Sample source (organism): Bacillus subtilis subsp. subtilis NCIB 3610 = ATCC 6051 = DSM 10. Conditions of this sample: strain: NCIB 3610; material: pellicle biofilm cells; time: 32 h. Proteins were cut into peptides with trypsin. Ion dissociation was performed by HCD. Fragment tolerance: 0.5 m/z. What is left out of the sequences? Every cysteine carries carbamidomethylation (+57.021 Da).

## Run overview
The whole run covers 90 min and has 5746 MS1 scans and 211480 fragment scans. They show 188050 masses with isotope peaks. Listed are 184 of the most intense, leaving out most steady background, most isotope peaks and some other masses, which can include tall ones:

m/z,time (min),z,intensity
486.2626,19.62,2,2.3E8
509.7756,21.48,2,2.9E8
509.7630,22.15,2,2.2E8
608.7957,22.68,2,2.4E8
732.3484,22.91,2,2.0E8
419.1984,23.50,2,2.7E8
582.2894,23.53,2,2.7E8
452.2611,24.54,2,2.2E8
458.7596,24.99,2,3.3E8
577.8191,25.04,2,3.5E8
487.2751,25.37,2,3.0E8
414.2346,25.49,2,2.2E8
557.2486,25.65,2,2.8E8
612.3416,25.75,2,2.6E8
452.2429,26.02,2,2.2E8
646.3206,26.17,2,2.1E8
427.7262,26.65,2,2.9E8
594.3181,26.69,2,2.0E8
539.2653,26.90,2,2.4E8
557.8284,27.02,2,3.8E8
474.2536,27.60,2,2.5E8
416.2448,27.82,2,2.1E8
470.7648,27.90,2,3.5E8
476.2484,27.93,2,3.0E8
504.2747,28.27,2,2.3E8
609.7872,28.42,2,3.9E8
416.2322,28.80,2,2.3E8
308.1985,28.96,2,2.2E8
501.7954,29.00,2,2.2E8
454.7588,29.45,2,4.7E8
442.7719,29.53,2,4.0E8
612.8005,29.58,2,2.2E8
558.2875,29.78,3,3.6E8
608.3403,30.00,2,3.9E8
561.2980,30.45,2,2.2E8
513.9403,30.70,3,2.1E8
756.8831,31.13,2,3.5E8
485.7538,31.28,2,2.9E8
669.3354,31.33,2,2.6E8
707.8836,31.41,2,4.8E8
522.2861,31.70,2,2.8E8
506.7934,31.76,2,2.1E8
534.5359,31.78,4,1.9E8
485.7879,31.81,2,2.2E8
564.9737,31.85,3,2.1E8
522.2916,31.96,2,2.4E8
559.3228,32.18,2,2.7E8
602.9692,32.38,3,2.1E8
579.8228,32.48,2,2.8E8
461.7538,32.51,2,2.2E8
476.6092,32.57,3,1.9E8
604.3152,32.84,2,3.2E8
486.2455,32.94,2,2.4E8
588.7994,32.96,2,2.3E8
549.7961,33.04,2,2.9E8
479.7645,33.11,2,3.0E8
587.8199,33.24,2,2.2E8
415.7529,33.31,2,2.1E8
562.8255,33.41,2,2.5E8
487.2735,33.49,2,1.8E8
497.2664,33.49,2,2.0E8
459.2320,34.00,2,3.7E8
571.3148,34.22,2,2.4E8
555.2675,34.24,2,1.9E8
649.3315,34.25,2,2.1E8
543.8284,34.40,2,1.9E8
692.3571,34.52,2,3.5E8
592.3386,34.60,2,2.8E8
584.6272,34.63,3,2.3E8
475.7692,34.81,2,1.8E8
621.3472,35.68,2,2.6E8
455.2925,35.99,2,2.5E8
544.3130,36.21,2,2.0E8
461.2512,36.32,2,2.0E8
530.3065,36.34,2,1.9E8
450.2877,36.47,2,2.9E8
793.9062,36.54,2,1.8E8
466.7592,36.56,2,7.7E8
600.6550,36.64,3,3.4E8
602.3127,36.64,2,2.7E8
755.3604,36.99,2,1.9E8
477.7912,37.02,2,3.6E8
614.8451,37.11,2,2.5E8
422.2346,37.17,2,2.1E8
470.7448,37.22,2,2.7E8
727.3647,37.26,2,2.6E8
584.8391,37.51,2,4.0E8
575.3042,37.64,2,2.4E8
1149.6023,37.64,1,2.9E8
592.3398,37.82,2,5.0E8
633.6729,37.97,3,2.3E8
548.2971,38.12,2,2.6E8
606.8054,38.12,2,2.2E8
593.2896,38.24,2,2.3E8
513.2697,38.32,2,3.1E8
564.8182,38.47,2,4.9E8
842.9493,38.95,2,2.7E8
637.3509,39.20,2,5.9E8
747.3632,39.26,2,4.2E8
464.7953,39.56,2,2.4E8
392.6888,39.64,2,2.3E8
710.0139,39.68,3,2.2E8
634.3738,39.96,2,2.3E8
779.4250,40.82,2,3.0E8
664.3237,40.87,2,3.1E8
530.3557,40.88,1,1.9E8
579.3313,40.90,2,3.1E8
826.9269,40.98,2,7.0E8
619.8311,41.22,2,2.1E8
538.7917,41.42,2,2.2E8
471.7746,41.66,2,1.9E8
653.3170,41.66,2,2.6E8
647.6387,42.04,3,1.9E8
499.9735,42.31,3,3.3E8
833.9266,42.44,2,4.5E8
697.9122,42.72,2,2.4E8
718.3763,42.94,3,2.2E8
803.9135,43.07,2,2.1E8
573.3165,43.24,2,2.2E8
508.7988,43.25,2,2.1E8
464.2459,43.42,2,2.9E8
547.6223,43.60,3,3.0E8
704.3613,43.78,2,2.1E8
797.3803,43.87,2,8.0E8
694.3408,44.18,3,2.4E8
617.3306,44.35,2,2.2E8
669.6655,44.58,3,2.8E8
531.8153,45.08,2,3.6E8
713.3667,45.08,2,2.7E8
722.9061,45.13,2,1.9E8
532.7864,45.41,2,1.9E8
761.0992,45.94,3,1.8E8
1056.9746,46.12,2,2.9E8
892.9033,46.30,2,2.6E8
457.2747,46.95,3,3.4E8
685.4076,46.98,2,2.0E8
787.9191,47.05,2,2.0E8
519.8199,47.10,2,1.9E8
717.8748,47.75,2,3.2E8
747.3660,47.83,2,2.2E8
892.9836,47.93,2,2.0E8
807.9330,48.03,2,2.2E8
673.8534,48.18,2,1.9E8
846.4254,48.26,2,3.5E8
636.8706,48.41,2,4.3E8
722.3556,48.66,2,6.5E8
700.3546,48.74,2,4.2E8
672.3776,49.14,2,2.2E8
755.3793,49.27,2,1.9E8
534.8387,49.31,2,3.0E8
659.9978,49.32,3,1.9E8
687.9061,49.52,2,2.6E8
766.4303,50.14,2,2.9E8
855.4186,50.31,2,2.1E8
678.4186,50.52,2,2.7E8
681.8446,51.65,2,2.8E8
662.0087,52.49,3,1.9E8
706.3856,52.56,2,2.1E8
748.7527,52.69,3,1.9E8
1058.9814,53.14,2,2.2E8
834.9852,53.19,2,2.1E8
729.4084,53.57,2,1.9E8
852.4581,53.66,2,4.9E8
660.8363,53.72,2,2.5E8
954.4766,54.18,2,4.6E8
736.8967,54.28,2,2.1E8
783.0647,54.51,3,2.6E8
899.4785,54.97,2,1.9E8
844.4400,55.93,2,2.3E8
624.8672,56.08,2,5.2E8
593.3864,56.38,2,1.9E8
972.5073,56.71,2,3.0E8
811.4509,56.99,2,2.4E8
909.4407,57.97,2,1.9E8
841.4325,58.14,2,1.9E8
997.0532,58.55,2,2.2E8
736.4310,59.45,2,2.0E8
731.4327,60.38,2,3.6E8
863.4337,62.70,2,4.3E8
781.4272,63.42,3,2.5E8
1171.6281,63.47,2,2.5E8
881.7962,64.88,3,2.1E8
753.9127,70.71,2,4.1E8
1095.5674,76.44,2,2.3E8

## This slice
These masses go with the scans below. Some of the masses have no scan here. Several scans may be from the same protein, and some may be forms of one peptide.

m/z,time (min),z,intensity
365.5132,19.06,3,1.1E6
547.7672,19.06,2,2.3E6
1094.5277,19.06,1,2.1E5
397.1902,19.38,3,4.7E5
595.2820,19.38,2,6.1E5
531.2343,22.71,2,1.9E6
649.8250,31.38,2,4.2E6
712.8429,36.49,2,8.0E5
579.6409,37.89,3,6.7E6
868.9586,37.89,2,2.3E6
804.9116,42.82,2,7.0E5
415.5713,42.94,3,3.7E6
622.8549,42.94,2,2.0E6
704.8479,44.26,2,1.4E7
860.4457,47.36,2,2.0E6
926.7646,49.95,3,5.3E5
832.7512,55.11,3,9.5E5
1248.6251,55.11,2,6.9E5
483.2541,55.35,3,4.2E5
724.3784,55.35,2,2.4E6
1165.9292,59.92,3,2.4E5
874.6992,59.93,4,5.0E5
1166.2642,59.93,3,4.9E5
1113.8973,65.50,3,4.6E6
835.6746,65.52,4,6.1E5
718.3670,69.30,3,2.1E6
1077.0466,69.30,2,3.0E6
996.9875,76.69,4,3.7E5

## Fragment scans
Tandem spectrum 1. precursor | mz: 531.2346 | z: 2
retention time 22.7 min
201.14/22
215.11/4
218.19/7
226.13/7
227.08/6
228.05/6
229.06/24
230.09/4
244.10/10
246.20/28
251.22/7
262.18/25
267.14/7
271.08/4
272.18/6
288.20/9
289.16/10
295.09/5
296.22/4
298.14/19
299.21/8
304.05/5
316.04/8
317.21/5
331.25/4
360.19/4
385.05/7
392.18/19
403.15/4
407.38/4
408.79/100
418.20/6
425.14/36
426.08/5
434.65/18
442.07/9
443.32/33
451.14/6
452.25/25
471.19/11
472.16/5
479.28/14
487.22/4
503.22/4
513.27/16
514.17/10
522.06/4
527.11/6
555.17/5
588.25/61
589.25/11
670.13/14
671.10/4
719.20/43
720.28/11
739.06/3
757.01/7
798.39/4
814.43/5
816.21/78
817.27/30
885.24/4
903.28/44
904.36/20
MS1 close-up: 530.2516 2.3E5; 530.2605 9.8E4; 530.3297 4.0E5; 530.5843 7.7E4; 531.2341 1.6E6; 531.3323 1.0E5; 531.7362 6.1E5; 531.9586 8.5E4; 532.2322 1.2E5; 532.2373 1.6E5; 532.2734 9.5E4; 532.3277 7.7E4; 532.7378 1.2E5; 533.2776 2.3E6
ID: SASPMYYDK
How sure: 0.99
Also possible: none close
Peak labels:
408.79 → y6++
816.21 → y6+
588.25 → y4+
903.28 → y7+
719.20 → y5+
425.14 → y3+
443.32 → y7-H2O++
817.27 → y6+ 13C
246.20 → b3+
452.25 → y7++
262.18 → y2+
904.36 → y7+ 13C
720.28 → y5+ 13C
589.25 → y4+ 13C
244.10 → y2-H2O+
218.19 → a3+
426.08 → y3+ 13C
885.24 → y7-H2O+
798.39 → y6-H2O+

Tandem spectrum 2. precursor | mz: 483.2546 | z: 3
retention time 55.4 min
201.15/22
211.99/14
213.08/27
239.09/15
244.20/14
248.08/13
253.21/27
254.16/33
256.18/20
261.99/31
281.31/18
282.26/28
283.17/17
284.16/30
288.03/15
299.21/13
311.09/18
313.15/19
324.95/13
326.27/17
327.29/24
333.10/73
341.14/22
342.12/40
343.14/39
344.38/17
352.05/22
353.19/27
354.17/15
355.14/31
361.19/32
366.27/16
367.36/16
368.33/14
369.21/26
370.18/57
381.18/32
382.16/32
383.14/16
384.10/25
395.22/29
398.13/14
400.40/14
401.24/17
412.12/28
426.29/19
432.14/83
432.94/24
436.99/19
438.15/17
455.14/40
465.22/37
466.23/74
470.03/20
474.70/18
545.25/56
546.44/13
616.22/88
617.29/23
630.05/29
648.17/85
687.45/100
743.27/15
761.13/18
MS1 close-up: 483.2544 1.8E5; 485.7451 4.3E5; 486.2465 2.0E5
ID: CSIATDIAALVADK
How sure: 0.50
Also possible: CSIATDIAAIVADK (0.50)
Peak labels for the first candidate:
687.45 → y7+
616.22 → y6+
648.17 → b6+
432.14 → y4+ or b4+
333.10 → y3+
545.25 → y5+
361.19 → b3+
381.18 → b7++
261.99 → y2+
617.29 → y6+ 13C
743.27 → b7-H2O+
546.44 → y5+ 13C
248.08 → b2+

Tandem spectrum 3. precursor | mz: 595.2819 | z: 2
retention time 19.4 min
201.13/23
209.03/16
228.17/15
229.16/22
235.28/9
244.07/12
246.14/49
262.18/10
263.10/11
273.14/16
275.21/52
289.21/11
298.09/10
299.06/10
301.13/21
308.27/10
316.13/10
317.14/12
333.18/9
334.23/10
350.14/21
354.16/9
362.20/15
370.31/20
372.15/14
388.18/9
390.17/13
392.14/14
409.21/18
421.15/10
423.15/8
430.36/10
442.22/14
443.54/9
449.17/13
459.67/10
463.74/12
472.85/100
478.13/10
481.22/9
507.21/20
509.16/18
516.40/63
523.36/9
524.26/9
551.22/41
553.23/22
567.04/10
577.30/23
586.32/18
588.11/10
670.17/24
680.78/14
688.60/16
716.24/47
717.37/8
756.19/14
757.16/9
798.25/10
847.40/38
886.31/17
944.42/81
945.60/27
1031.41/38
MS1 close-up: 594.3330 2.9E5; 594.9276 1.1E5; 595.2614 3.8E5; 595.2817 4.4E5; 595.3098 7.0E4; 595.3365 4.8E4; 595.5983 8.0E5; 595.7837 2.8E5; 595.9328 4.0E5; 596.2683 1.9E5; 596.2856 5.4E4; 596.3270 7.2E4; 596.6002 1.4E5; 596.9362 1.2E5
Against scan 1, this peptide measures about 128.09 Da heavier. Shared peaks include scan 1's b3+. Moved by the same mass: scan 1's y2+ to 390.17 (y3+ here), y3+ to 553.23 (y4+ here), y4+ to 716.24 (y5+ here), y5+ to 847.40 (y6+ here), y6+ to 944.42 (y7+ here).
ID: SASPMYYDKK
How sure: 0.99
Also possible: none close
Peak labels:
472.85 → y7++
944.42 → y7+
516.40 → y8++
275.21 → y2+
246.14 → b3+
716.24 → y5+
847.40 → y6+
1031.41 → y8+
945.60 → y7+ 13C
553.23 → y4+
586.32 → parent-H2O++
372.15 → y3-H2O+
390.17 → y3+
717.37 → y5+ 13C

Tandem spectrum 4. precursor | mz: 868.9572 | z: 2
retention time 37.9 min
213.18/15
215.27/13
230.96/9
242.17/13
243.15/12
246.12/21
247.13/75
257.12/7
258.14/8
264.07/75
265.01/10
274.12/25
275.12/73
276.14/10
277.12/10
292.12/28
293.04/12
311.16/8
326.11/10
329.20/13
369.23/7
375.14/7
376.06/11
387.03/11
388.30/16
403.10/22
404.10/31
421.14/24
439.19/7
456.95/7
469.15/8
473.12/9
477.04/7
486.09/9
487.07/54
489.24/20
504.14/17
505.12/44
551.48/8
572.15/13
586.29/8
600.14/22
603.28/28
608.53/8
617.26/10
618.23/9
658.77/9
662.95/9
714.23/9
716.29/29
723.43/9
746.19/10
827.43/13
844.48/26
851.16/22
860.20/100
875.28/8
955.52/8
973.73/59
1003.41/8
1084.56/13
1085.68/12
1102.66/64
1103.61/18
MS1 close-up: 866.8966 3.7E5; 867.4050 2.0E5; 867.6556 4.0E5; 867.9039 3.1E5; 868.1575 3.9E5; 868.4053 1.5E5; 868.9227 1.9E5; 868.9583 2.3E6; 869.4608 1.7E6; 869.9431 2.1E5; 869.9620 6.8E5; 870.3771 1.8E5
ID: QYETLEEQLNTLKK
How sure: 0.99
Also possible: none close
Peak labels:
860.20 → parent-H2O++
264.07 → a2+
275.12 → y2+
1102.66 → y9+
973.73 → y8+
487.07 → y8++
505.12 → b4-NH3+
404.10 → b3-NH3+
716.29 → y6+
292.12 → b2+
603.28 → y5+
844.48 → y7+
274.12 → b2-H2O+
421.14 → b3+
403.10 → b3-H2O+
489.24 → y4+
1103.61 → y9+ 13C
504.14 → b4-H2O+
388.30 → y3+
1084.56 → y9-H2O+
827.43 → y7-NH3+
617.26 → b5-H2O+
746.19 → b6-H2O+
723.43 → y12++
258.14 → y2-NH3+
955.52 → y8-H2O+
875.28 → b7-H2O+
586.29 → y5-NH3+
608.53 → y10++
1003.41 → b8-H2O+
257.12 → y2-H2O+

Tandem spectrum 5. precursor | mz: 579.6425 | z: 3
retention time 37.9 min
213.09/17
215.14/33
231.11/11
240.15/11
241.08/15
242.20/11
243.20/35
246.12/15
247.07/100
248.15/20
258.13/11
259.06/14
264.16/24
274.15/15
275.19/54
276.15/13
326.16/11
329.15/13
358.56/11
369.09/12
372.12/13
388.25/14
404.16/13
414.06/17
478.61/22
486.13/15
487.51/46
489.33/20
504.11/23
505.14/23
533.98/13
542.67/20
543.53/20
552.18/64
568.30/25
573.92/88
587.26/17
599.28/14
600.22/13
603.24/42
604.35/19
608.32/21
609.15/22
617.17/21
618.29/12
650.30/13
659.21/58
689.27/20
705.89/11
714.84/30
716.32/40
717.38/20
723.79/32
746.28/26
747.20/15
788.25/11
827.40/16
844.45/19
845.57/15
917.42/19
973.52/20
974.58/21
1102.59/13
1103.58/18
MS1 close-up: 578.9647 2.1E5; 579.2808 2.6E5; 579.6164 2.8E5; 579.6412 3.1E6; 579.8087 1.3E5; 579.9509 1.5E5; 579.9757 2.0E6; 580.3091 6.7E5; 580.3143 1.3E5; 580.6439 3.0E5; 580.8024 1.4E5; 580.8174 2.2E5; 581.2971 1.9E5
Same neutral mass as scan 4, at another charge and at about the same time. Recurring here: that scan's y5+, y6+, y7+, y8+, y8++, y9+, y10++ and y12++.
ID: QYETLEEQLNTLKK
How sure: 0.99
Also possible: none close
Peak labels:
573.92 → parent-H2O+++
552.18 → y9++
659.21 → y11++
275.19 → y2+
487.51 → y8++
603.24 → y5+
716.32 → y6+
723.79 → y12++
746.28 → b6-H2O+
264.16 → a2+
505.14 → b4-NH3+
504.11 → b4-H2O+
608.32 → y10++
617.17 → b5-H2O+
973.52 → y8+
717.38 → y6+ 13C
489.33 → y4+
844.45 → y7+
604.35 → y5+ 13C
747.20 → b6-H2O+ 13C
388.25 → y3+
404.16 → b3-NH3+
1102.59 → y9+
258.13 → y2-NH3+

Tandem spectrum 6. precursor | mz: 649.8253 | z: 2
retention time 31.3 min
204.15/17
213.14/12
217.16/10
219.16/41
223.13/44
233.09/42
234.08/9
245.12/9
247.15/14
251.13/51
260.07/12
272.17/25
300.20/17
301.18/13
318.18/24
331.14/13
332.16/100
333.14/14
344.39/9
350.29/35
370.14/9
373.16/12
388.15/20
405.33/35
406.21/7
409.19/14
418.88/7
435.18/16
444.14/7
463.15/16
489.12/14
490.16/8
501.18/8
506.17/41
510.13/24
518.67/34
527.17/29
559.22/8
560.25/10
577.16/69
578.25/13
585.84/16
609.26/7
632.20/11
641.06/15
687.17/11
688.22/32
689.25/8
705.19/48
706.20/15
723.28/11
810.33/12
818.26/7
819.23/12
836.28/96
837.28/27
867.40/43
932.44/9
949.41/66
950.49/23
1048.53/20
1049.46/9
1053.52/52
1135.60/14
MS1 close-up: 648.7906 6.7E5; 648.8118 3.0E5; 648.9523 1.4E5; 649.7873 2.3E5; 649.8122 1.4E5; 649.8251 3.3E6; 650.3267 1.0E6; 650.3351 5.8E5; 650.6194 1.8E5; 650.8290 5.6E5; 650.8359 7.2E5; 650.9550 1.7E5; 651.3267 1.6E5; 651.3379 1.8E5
ID: YSVLMQATSNGK
How sure: 0.99
Also possible: none close
Peak labels:
332.16 → b3-H2O+
836.28 → y8+
577.16 → y6+
949.41 → y9+
251.13 → b2+
705.19 → y7+
223.13 → a2+
233.09 → b2-H2O+
506.17 → y5+
405.33 → y4+
350.29 → b3+
837.28 → y8+ 13C
318.18 → y3+
950.49 → y9+ 13C
1048.53 → y10+
388.15 → y4-NH3+
204.15 → y2+
300.20 → y3-H2O+
435.18 → a4+
463.15 → b4+
706.20 → y7+ 13C
641.06 → parent-H2O++
489.12 → y5-NH3+
1135.60 → y11+
578.25 → y6+ 13C
560.25 → y6-NH3+
932.44 → y9-NH3+
1049.46 → y10+ 13C
559.22 → y6-H2O+ or y11-H2O++
418.88 → y8++
406.21 → y4+ 13C
818.26 → y8-H2O+

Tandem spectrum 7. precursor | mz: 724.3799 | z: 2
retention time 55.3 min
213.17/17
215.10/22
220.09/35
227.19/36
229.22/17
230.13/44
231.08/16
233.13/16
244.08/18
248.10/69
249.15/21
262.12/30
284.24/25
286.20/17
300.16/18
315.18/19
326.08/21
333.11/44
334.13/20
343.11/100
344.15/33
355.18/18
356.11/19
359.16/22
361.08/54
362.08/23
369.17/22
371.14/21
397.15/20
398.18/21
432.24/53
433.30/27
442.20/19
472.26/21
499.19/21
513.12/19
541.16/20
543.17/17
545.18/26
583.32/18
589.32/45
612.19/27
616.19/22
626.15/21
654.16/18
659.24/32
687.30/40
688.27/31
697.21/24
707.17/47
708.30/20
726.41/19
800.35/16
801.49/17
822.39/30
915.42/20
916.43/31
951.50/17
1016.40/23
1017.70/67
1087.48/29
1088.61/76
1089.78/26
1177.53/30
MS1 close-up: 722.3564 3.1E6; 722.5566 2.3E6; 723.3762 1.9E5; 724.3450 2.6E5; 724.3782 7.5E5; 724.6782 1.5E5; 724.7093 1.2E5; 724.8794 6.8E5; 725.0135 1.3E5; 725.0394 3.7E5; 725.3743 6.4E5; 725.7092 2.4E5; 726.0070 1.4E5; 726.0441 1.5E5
ID: CSIATDIAALVADK
How sure: 0.50
Also possible: CSIATDIAAIVADK (0.50)
Peak labels for the first candidate:
343.11 → b3-H2O+
248.10 → b2+
361.08 → b3+
432.24 → y4+
333.11 → y3+ or a3+
687.30 → y7+
220.09 → a2+
262.12 → y2+
1087.48 → y11+
545.18 → y5+
1016.40 → b10+
616.19 → y6+
915.42 → y9+
244.08 → y2-H2O+
800.35 → y8+

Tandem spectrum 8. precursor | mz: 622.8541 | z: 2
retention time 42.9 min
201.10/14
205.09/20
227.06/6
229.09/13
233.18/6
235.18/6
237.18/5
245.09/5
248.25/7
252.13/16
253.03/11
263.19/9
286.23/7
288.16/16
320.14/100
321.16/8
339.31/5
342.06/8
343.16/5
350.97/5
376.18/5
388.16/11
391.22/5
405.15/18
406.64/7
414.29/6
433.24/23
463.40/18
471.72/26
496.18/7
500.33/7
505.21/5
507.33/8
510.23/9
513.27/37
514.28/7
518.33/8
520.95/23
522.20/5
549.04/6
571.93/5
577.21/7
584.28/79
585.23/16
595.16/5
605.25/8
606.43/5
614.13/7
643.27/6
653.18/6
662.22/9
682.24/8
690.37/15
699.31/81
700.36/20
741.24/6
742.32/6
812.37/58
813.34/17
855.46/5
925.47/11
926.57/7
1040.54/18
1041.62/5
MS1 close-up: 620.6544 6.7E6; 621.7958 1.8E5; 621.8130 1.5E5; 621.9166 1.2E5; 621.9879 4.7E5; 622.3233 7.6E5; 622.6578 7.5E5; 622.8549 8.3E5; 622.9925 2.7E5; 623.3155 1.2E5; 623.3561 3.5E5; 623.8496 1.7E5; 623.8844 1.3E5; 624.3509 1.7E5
ID: GFDLLDAPIKR
How sure: 0.99
Also possible: none close
Peak labels:
320.14 → b3+
699.31 → y6+
584.28 → y5+
812.37 → y7+
513.27 → y4+
433.24 → b4+
520.95 → y9++
700.36 → y6+ 13C
205.09 → b2+
405.15 → a4+
1040.54 → y9+
463.40 → y8++
813.34 → y7+ 13C
585.23 → y5+ 13C
925.47 → y8+
682.24 → y6-NH3+
926.57 → y8+ 13C
496.18 → y4-NH3+
514.28 → y4+ 13C
406.64 → y7++
643.27 → b6-H2O+
1041.62 → y9+ 13C

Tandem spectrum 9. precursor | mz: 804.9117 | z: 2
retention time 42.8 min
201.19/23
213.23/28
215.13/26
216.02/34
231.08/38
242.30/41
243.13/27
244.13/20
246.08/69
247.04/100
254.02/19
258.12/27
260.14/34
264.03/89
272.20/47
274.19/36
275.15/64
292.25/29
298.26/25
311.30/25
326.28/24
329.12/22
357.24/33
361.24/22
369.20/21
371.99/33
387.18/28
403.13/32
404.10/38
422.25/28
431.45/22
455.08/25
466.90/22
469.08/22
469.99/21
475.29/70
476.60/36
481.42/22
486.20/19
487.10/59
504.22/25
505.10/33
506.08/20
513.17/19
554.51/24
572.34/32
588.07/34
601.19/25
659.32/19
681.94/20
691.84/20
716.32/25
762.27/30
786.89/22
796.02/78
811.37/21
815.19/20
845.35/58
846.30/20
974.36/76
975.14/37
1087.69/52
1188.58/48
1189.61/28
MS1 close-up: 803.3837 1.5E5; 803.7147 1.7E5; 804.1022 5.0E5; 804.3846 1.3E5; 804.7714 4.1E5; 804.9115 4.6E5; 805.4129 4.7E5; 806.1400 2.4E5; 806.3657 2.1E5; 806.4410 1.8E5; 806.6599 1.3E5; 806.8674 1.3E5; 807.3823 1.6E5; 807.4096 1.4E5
Against scan 4, the neutral mass is about 128.09 Da lighter. The peaks in common include scan 4's b2+. Shifted by that mass: that scan's y3+ to 260.14 (y2+ here), y4+ to 361.24 (y3+ here), y5+ to 475.29 (y4+ here), y6+ to 588.07 (y5+ here), y7+ to 716.32 (y6+ here).
ID: QYETLEEQLNTLK
How sure: 0.99
Also possible: none close
Peak labels:
264.03 → a2+
796.02 → parent-H2O++
974.36 → y8+
475.29 → y4+
845.35 → y7+
1087.69 → y9+
1188.58 → y10+
404.10 → b3-NH3+
274.19 → b2-H2O+
588.07 → y5+
260.14 → y2+
505.10 → b4-NH3+
403.13 → b3-H2O+
292.25 → b2+
1189.61 → y10+ 13C
504.22 → b4-H2O+
716.32 → y6+
361.24 → y3+
846.30 → y7+ 13C
659.32 → y11++

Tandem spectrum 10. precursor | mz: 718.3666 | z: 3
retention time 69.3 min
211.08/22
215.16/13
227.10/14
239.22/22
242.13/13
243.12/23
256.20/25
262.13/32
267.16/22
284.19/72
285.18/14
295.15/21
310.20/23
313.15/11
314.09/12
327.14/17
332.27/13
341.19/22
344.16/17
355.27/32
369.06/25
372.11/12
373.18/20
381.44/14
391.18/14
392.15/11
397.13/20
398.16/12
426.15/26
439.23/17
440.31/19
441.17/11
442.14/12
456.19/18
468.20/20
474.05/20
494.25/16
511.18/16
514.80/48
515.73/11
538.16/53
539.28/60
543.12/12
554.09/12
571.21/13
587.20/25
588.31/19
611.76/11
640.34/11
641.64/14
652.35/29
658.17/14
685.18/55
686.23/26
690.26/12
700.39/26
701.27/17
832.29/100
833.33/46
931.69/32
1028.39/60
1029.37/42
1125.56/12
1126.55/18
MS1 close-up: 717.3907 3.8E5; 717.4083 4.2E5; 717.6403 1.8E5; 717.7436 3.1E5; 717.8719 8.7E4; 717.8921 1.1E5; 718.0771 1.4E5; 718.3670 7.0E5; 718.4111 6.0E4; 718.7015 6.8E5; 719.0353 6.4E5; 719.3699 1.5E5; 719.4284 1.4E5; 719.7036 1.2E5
ID: GLLLAAIEDNDPVFFFEDK
How sure: 0.99
Also possible: none close
Peak labels:
832.29 → y6+
284.19 → b3+
1028.39 → y8+
539.28 → b6+
685.18 → y5+
538.16 → y4+
514.80 → y8++
833.33 → y6+ 13C
1029.37 → y8+ 13C
262.13 → y2+
652.35 → b7+
686.23 → y5+ 13C
256.20 → a3+
468.20 → b5+
397.13 → b4+
391.18 → y3+
1125.56 → b11+
611.76 → b12++

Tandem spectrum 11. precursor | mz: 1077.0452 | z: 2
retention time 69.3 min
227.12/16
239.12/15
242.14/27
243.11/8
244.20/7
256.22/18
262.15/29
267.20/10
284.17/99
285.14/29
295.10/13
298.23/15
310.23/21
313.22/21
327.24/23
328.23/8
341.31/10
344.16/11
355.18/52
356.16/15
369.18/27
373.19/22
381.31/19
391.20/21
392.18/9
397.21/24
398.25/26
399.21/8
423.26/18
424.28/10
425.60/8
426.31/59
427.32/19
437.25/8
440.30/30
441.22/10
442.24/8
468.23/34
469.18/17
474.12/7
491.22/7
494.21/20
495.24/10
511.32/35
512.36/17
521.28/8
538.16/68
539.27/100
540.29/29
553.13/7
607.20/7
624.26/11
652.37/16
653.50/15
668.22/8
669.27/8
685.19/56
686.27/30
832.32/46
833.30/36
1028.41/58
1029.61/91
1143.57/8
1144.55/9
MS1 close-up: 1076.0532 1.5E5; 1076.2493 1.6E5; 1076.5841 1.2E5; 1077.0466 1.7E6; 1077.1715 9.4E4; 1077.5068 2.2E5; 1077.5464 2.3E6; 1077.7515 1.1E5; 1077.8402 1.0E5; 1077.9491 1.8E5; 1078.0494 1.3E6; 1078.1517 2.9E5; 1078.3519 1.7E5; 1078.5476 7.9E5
The same neutral mass as scan 10, in a different charge state and at about the same time. Shared peaks include that scan's b6+, b7+, y2+, y3+, y4+, y5+, y6+ and y8+.
ID: GLLLAAIEDNDPVFFFEDK
How sure: 0.99
Also possible: none close
Peak labels:
539.27 → b6+
284.17 → b3+
538.16 → y4+
1028.41 → y8+
685.19 → y5+
832.32 → y6+
511.32 → a6+
468.23 → b5+
686.27 → y5+ 13C
262.15 → y2+
540.29 → b6+ 13C
369.18 → a4+
397.21 → b4+
373.19 → y3-H2O+
391.20 → y3+
256.22 → a3+
652.37 → b7+
1143.57 → y9+
668.22 → y5-NH3+
521.28 → b6-H2O+

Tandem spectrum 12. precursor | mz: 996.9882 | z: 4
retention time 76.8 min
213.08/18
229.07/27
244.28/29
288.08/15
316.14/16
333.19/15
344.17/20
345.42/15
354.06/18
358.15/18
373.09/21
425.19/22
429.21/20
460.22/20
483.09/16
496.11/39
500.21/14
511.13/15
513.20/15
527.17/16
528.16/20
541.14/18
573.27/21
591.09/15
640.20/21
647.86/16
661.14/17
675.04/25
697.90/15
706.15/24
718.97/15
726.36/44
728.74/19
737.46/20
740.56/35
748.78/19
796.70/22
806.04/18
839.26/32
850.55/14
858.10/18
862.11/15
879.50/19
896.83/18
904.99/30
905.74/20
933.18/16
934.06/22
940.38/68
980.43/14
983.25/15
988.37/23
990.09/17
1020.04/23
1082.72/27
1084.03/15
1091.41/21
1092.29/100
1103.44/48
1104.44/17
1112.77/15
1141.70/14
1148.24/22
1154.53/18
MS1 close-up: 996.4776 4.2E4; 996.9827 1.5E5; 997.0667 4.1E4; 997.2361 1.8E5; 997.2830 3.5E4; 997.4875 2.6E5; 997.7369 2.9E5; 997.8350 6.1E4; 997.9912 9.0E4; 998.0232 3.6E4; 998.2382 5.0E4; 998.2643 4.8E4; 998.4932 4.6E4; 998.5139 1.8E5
ID: ASEIVSAHKEEIDSILSGISDIIDLDMYTLDDYADK
How sure: 0.99
Also possible: none close
Peak labels:
940.38 → y8+
1103.44 → y9+
726.36 → y6+
496.11 → y4+
839.26 → y7+
1148.24 → b22++
934.06 → b18++
640.20 → b7-H2O+
1091.41 → b21++
748.78 → b14++
1104.44 → y9+ 13C
316.14 → y3-NH3+
647.86 → b12++
288.08 → b3+
862.11 → b16++
333.19 → y3+
500.21 → b5+

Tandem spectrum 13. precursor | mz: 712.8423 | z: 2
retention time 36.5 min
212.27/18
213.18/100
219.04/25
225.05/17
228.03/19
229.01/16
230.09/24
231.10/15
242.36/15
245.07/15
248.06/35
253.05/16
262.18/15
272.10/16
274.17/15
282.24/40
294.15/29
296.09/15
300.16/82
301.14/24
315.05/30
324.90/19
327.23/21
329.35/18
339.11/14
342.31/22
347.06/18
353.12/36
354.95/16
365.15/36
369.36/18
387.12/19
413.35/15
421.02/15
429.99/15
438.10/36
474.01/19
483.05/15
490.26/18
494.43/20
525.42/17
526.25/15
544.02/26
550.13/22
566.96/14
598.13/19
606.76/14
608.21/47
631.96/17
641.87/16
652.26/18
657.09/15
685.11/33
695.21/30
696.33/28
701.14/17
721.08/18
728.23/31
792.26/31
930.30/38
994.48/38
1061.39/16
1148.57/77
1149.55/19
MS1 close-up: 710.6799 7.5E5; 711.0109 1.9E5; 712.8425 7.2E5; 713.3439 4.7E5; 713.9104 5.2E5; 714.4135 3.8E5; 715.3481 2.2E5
ID: VISMSDAINEAM[Oxidation]K
How sure: 0.99
Also possible: none close
Peak labels:
213.18 → b2+
300.16 → b3+
608.21 → y5+
282.24 → b3-H2O+
994.48 → y9+
365.15 → y3+
792.26 → y7+
294.15 → y2+
490.26 → a5+
347.06 → y3-H2O+
272.10 → a3+
606.76 → y11++

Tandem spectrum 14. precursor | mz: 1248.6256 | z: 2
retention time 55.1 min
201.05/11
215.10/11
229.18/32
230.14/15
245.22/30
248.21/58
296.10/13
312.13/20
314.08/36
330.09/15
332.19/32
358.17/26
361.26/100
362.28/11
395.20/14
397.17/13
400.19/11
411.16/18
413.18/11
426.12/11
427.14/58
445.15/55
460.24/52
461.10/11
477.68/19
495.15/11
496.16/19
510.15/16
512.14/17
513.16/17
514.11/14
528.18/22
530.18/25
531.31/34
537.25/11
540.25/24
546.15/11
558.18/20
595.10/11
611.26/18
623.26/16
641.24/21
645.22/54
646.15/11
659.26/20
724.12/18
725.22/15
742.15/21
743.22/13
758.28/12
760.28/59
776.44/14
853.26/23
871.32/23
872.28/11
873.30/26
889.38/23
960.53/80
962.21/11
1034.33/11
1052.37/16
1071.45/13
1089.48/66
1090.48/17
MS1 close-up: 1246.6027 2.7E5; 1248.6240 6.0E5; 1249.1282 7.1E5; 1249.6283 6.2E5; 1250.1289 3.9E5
ID: LDESLTTEYQNLESLDNAVLTK
How sure: 0.99
Also possible: none close
Peak labels:
361.26 → y3+
960.53 → y9+
1089.48 → y10+
760.28 → b7+ or y7+
427.14 → b4-H2O+
248.21 → y2+
445.15 → b4+
645.22 → y6+
460.24 → y4+
531.31 → y5+
229.18 → b2+
873.30 → y8+
358.17 → b3+
530.18 → a5+
540.25 → b5-H2O+
871.32 → b8-H2O+
889.38 → b8+
641.24 → b6-H2O+
659.26 → b6+
558.18 → b5+
1090.48 → y10+ 13C
1052.37 → b9+
330.09 → a3+
1071.45 → y10-H2O+
646.15 → y6+ 13C
201.05 → a2+
461.10 → y4+ 13C
872.28 → b8-H2O+ 13C
1034.33 → b9-H2O+
362.28 → y3+ 13C

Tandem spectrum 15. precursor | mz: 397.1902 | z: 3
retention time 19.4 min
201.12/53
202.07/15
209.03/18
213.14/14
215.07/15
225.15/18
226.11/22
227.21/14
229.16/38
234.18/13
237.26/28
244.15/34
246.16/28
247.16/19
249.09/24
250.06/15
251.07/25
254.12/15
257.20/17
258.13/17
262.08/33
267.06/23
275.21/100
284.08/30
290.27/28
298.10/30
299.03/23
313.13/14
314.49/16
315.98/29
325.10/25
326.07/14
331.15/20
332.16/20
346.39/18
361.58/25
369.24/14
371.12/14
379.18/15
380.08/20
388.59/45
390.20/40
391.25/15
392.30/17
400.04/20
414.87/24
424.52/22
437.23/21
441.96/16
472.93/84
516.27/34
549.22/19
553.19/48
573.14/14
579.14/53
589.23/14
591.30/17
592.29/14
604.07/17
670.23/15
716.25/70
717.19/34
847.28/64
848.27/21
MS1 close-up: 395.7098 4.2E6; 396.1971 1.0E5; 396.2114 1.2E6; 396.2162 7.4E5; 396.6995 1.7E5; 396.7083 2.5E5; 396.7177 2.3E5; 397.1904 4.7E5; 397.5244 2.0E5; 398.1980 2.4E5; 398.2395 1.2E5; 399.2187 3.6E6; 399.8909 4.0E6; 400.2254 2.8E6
The same neutral mass as scan 3, at another charge and at about the same time. Shared peaks include that scan's b3+, y2+, y3+, y4+, y5+, y6+, y7++ and y8++.
ID: SASPMYYDKK
How sure: 0.99
Also possible: none close
Peak labels:
275.21 → y2+
472.93 → y7++
716.25 → y5+
847.28 → y6+
553.19 → y4+
390.20 → y3+
717.19 → y5+ 13C
516.27 → y8++
246.16 → b3+
325.10 → b4-H2O+
848.27 → y6+ 13C
258.13 → y2-NH3+
391.25 → y3+ 13C

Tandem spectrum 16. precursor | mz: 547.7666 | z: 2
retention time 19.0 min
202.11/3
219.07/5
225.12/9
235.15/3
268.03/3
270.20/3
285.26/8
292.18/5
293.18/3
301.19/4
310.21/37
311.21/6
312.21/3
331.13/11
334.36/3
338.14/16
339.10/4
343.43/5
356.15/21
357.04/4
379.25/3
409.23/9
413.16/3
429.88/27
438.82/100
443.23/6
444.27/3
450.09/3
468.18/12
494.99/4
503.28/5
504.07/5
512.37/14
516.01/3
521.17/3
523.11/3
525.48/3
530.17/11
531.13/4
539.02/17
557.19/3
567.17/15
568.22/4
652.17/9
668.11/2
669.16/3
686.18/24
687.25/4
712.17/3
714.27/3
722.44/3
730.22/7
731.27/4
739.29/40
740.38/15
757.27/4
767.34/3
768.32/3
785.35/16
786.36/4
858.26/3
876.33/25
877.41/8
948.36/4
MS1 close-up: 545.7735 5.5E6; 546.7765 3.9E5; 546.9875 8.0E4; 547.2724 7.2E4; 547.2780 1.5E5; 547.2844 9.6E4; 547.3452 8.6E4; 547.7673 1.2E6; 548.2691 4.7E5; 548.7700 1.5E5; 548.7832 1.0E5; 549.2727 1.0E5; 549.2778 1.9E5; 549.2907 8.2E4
ID: AFHSNEVYK
How sure: 0.99
Also possible: none close
Peak labels:
438.82 → y7++
739.29 → y6+
310.21 → y2+
429.88 → y7-H2O++
876.33 → y7+
686.18 → b6+
356.15 → b3+
539.02 → parent-H2O++
338.14 → b3-H2O+
785.35 → b7+
740.38 → y6+ 13C
512.37 → y8++
652.17 → y5+
409.23 → y3+
877.41 → y7+ 13C
443.23 → b4+
292.18 → y2-H2O+
219.07 → b2+
948.36 → b8+
786.36 → b7+ 13C
687.25 → b6+ 13C
357.04 → b3+ 13C
669.16 → b6-NH3+
557.19 → b5+
767.34 → b7-H2O+

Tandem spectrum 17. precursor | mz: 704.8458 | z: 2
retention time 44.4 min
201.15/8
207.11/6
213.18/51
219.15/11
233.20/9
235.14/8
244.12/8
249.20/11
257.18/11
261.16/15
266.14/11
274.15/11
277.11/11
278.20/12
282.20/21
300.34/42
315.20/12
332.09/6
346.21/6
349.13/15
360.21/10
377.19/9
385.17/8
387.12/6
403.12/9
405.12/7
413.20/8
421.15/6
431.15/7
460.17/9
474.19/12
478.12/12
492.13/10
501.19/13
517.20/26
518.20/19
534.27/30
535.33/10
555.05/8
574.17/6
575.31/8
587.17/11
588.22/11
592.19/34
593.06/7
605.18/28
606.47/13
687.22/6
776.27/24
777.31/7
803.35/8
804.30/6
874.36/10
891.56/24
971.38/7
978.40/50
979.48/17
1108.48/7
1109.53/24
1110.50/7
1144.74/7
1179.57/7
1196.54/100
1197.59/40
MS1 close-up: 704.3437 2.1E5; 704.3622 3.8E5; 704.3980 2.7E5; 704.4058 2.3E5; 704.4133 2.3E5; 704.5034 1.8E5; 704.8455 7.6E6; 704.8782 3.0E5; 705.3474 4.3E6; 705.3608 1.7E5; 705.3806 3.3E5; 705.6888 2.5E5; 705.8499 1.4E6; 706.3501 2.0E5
Against scan 13, this peptide measures about 15.99 Da lighter. Shared peaks include scan 13's b2+ and b3+. Shifted by that mass: scan 13's y2+ to 278.20, y3+ to 349.13, y5+ to 592.19, y7+ to 776.27, y9+ to 978.40.
ID: VISMSDAINEAMK
How sure: 0.99
Also possible: none close
Peak labels:
1196.54 → y11+
213.18 → b2+
978.40 → y9+
300.34 → b3+
1197.59 → y11+ 13C
592.19 → y5+
891.56 → y8+
776.27 → y7+
1109.53 → y10+
282.20 → b3-H2O+
979.48 → y9+ 13C
261.16 → y2-NH3+
349.13 → y3+
478.12 → y4+
278.20 → y2+
874.36 → y8-NH3+
403.12 → a4+
460.17 → y4-H2O+
575.31 → y5-NH3+
413.20 → b4-H2O+
1110.50 → y10+ 13C
431.15 → b4+
1179.57 → y11-NH3+
593.06 → y5+ 13C
777.31 → y7+ 13C
332.09 → y3-NH3+
574.17 → y5-H2O+

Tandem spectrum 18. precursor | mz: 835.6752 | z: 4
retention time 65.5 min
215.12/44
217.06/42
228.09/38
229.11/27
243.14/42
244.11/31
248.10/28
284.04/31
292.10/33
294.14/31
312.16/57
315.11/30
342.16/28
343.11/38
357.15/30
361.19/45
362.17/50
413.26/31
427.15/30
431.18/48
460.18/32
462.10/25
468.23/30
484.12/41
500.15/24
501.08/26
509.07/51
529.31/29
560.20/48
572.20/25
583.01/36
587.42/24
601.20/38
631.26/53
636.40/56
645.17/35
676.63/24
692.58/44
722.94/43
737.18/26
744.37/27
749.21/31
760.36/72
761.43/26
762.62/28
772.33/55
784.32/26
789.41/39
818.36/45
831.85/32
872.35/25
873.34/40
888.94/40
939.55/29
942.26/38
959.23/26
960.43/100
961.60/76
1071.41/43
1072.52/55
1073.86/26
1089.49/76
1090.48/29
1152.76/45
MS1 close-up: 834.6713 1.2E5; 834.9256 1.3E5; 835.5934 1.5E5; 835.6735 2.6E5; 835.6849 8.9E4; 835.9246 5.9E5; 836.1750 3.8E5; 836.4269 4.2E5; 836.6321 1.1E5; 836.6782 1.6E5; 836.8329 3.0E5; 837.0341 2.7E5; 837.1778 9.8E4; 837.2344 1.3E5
Compared with scan 14, the neutral mass is about 843.44 Da heavier. The peaks in common include scan 14's y2+, y3+, y4+, y8+, y9+ and y10+. Moved by the same mass: that scan's b2+ to 1072.52 (b10+ here).
ID: DTITAVDKLDESLTTEYQNLESLDNAVLTK
How sure: 0.90
Also possible: none close
Peak labels:
960.43 → y9+
961.60 → y9+ 13C
1089.49 → y10+
760.36 → y7+
1072.52 → b10+
431.18 → b4+
361.19 → y3+
217.06 → b2+
873.34 → y8+
601.20 → b6+ or b11++
460.18 → y4+
939.55 → b17-H2O++ or b9-H2O+
1090.48 → y10+ 13C
248.10 → y2+
761.43 → y7+ 13C

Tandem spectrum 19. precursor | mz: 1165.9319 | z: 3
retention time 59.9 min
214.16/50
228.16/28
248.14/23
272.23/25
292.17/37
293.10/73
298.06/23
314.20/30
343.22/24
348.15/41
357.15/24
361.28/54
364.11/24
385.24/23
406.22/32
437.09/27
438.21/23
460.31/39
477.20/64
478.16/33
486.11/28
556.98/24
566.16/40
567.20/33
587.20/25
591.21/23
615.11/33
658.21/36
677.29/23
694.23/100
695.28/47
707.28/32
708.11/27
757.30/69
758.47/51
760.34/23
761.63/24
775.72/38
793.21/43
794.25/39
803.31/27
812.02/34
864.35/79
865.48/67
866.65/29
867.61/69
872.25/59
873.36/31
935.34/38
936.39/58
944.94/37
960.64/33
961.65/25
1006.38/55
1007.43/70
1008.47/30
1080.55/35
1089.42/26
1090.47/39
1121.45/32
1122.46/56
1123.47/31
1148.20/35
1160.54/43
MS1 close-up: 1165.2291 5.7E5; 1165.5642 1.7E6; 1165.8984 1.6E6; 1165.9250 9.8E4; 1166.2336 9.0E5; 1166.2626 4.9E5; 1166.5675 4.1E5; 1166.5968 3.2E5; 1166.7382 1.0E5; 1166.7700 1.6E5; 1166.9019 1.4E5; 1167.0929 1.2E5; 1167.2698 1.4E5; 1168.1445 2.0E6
Against scan 18, the neutral mass is about 156.10 Da heavier. Recurring here: that scan's y2+, y3+, y4+, y7+, y9+ and y10+. Moved by the same mass: scan 18's b4+ to 587.20 (b5+ here).
ID: RDTITAVDKLDESLTTEYQNLESLDNAVLTK
How sure: 0.99
Also possible: none close
Peak labels:
757.30 → b7+
361.28 → y3+
1090.47 → b19++
460.31 → y4+
944.94 → b17++
658.21 → b6+
960.64 → y9+
486.11 → b4+
437.09 → b8++ or y8++
803.31 → b21+++
1089.42 → y10+
587.20 → b5+
272.23 → b2+
961.65 → y9+ 13C
343.22 → y3-H2O+
248.14 → y2+
760.34 → y7+

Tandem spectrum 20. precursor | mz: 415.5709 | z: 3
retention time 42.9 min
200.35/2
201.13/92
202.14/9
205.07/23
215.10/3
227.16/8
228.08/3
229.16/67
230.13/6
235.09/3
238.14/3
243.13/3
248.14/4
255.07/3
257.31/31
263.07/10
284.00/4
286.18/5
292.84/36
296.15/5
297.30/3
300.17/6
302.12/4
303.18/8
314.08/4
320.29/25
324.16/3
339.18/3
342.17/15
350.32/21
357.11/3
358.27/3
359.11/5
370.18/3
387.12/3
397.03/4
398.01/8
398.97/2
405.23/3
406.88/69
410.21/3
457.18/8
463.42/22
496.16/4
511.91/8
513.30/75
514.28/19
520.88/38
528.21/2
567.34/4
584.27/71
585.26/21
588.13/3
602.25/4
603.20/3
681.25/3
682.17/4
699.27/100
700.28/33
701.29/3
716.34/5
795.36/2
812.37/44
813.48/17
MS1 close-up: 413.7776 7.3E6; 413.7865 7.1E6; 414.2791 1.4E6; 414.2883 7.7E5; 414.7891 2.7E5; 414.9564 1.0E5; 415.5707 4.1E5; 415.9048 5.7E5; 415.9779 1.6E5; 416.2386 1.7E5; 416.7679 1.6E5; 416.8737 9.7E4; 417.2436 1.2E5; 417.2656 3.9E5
Same neutral mass as scan 8, at another charge and at about the same time. The peaks in common include scan 8's b3+, y4+, y5+, y6+, y7+, y7++, y8++ and y9++.
ID: GFDLLDAPIKR
How sure: 0.99
Also possible: none close
Peak labels:
699.27 → y6+
513.30 → y4+
584.27 → y5+
406.88 → y7++
812.37 → y7+
520.88 → y9++
292.84 → y5++
700.28 → y6+ 13C
257.31 → y4++
320.29 → b3+
205.07 → b2+
463.42 → y8++
585.26 → y5+ 13C
350.32 → y6++
514.28 → y4+ 13C
813.48 → y7+ 13C
303.18 → y2+
302.12 → b3-H2O+

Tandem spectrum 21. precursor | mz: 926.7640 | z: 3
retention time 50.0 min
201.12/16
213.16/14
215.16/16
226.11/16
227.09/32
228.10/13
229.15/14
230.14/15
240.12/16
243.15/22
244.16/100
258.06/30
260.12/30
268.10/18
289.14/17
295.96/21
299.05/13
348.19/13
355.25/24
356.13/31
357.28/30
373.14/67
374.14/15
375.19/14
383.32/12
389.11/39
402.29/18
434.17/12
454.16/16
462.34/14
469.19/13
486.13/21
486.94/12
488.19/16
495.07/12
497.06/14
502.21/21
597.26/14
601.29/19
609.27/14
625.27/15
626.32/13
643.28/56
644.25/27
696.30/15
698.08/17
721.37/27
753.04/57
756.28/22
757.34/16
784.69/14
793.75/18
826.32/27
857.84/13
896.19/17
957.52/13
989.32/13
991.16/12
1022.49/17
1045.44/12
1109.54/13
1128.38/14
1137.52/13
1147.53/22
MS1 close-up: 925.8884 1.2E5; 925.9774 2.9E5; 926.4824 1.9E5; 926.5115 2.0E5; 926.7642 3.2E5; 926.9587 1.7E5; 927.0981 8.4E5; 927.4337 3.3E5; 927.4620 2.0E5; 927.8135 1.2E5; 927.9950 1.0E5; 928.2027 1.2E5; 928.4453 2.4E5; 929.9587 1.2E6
ID: DQELNDSYVETSFLDHELPNGDLK
How sure: 0.99
Also possible: none close
Peak labels:
244.16 → b2+
373.14 → b3+
643.28 → y6+
227.09 → b2-NH3+
356.13 → b3-NH3+
260.12 → y2+
644.25 → y6+ 13C
756.28 → y7+
243.15 → y2-NH3+
486.13 → b4+
1022.49 → y9+
374.14 → b3+ 13C
625.27 → y6-H2O+
375.19 → y3+
857.84 → y15++
1137.52 → y10+

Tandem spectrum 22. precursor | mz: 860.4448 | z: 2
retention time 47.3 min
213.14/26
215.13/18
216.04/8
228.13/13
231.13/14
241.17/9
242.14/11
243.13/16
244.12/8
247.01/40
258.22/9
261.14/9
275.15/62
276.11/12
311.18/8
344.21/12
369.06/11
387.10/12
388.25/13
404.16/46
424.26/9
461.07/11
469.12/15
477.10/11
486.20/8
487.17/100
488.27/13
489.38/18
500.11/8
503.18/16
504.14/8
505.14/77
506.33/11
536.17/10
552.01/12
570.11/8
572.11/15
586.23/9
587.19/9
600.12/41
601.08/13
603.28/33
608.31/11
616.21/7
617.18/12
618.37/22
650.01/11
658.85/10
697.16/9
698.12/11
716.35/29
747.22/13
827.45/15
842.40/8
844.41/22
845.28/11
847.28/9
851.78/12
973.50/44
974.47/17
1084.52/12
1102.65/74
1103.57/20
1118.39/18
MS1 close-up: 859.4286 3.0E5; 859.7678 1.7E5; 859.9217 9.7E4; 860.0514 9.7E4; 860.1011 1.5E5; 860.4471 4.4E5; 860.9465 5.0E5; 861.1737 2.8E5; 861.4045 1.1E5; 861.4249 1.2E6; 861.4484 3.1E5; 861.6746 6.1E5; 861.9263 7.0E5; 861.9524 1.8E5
Against scan 4, the neutral mass is about 17.02 Da lighter. The peaks in common include that scan's y3+, y4+, y5+, y6+, y7+, y8+, y9+ and y10++. Moved by the same mass: scan 4's b3+ to 404.16.
ID: [Gln->pyro-Glu]-QYETLEEQLNTLKK
How sure: 0.99
Also possible: none close
Peak labels:
487.17 → b4-H2O+ or y8++
505.14 → b4+
1102.65 → y9+
275.15 → y2+ or b2+
404.16 → b3+
973.50 → y8+
600.12 → b5-H2O+
247.01 → a2+
603.28 → y5+
716.35 → y6+
844.41 → y7+
618.37 → b5+
1103.57 → y9+ 13C
489.38 → y4+
974.47 → y8+ 13C
827.45 → y7-NH3+
388.25 → y3+
747.22 → b6+
552.01 → y9++
1084.52 → y9-H2O+
387.10 → b3-NH3+
477.10 → a4+
506.33 → b4+ 13C
845.28 → y7+ 13C
608.31 → y10++
658.85 → y11++
258.22 → y2-NH3+ or b2-NH3+
586.23 → y5-NH3+

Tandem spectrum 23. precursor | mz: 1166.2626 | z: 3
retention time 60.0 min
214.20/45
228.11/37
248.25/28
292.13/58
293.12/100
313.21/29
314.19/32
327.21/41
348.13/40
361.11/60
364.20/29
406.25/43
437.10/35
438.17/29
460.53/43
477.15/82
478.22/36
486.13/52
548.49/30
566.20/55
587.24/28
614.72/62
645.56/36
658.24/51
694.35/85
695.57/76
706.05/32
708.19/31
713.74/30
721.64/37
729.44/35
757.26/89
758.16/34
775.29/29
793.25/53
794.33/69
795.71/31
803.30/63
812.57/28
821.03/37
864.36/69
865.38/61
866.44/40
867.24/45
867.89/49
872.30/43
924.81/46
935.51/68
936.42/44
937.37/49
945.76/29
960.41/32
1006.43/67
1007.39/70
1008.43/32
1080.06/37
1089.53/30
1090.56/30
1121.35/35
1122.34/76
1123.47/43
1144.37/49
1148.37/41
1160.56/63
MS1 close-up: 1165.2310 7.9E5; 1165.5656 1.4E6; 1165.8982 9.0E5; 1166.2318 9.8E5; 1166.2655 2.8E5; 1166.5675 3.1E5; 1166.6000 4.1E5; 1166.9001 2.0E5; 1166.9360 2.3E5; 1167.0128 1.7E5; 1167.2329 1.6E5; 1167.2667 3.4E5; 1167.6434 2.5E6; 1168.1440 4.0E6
ID: RDTITAVDKLDESLTTEYQNLESLDNAVLTK selected as M+1
How sure: 0.65
Also possible: RDTITAVDKLDESLTTEYQN[Deamidated]LESLDNAVLTK (0.25)
Peak labels for the first candidate:
757.26 → b7+
361.11 → y3+
486.13 → b4+
658.24 → b6+
872.30 → b8+
758.16 → b7+ 13C
960.41 → y9+
1089.53 → y10+
587.24 → b5+
248.25 → y2+

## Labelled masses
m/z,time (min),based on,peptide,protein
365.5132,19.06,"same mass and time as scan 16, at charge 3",AFHSNEVYK,ywqJ
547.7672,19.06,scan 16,AFHSNEVYK,ywqJ
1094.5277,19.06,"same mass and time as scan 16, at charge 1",AFHSNEVYK,ywqJ
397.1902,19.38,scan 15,SASPMYYDKK,ywqJ
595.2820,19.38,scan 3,SASPMYYDKK,ywqJ
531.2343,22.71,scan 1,SASPMYYDK,ywqJ
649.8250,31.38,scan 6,YSVLMQATSNGK,ywqJ
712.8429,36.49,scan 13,VISMSDAINEAM[Oxidation]K,acoB
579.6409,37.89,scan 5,QYETLEEQLNTLKK,ywqJ
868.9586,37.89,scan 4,QYETLEEQLNTLKK,ywqJ
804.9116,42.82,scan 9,QYETLEEQLNTLK,ywqJ
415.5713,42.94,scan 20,GFDLLDAPIKR,acoB
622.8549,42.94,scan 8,GFDLLDAPIKR,acoB
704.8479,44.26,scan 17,VISMSDAINEAMK,acoB
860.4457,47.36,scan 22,[Gln->pyro-Glu]-QYETLEEQLNTLKK,ywqJ
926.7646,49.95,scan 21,DQELNDSYVETSFLDHELPNGDLK,ywqJ
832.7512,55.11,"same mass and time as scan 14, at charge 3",LDESLTTEYQNLESLDNAVLTK,ywqJ
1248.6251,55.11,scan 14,LDESLTTEYQNLESLDNAVLTK,ywqJ
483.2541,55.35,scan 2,CSIATDIAALVADK (I or L uncertain),acoB
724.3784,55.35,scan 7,CSIATDIAALVADK (I or L uncertain),acoB
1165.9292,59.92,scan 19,RDTITAVDKLDESLTTEYQNLESLDNAVLTK,ywqJ
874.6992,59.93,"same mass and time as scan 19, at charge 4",RDTITAVDKLDESLTTEYQNLESLDNAVLTK,ywqJ
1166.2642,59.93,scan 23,RDTITAVDKLDESLTTEYQNLESLDNAVLTK selected as M+1 (uncertain),ywqJ
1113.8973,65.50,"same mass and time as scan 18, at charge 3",DTITAVDKLDESLTTEYQNLESLDNAVLTK,ywqJ
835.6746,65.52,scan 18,DTITAVDKLDESLTTEYQNLESLDNAVLTK,ywqJ
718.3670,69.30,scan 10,GLLLAAIEDNDPVFFFEDK,acoB
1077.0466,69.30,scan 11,GLLLAAIEDNDPVFFFEDK,acoB
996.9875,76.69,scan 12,ASEIVSAHKEEIDSILSGISDIIDLDMYTLDDYADK,ywqJ

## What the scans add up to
- Scans 1, 3, 4, 5, 6, 9, 12, 14, 15, 16, 18, 19, 21, 22 and 23: 11 peptides of Toxin YwqJ (ywqJ, P96722). These scans cover residues 20-33, 87-146 and 155-216 of its 602 residues.
- Scans 2, 7, 8, 10, 11, 13, 17 and 20: 4 peptides of Acetoin:2,6-dichlorophenolindophenol oxidoreductase subunit beta (acoB, O34591). These scans cover residues 4-16, 169-187 and 279-303 of its 342 residues.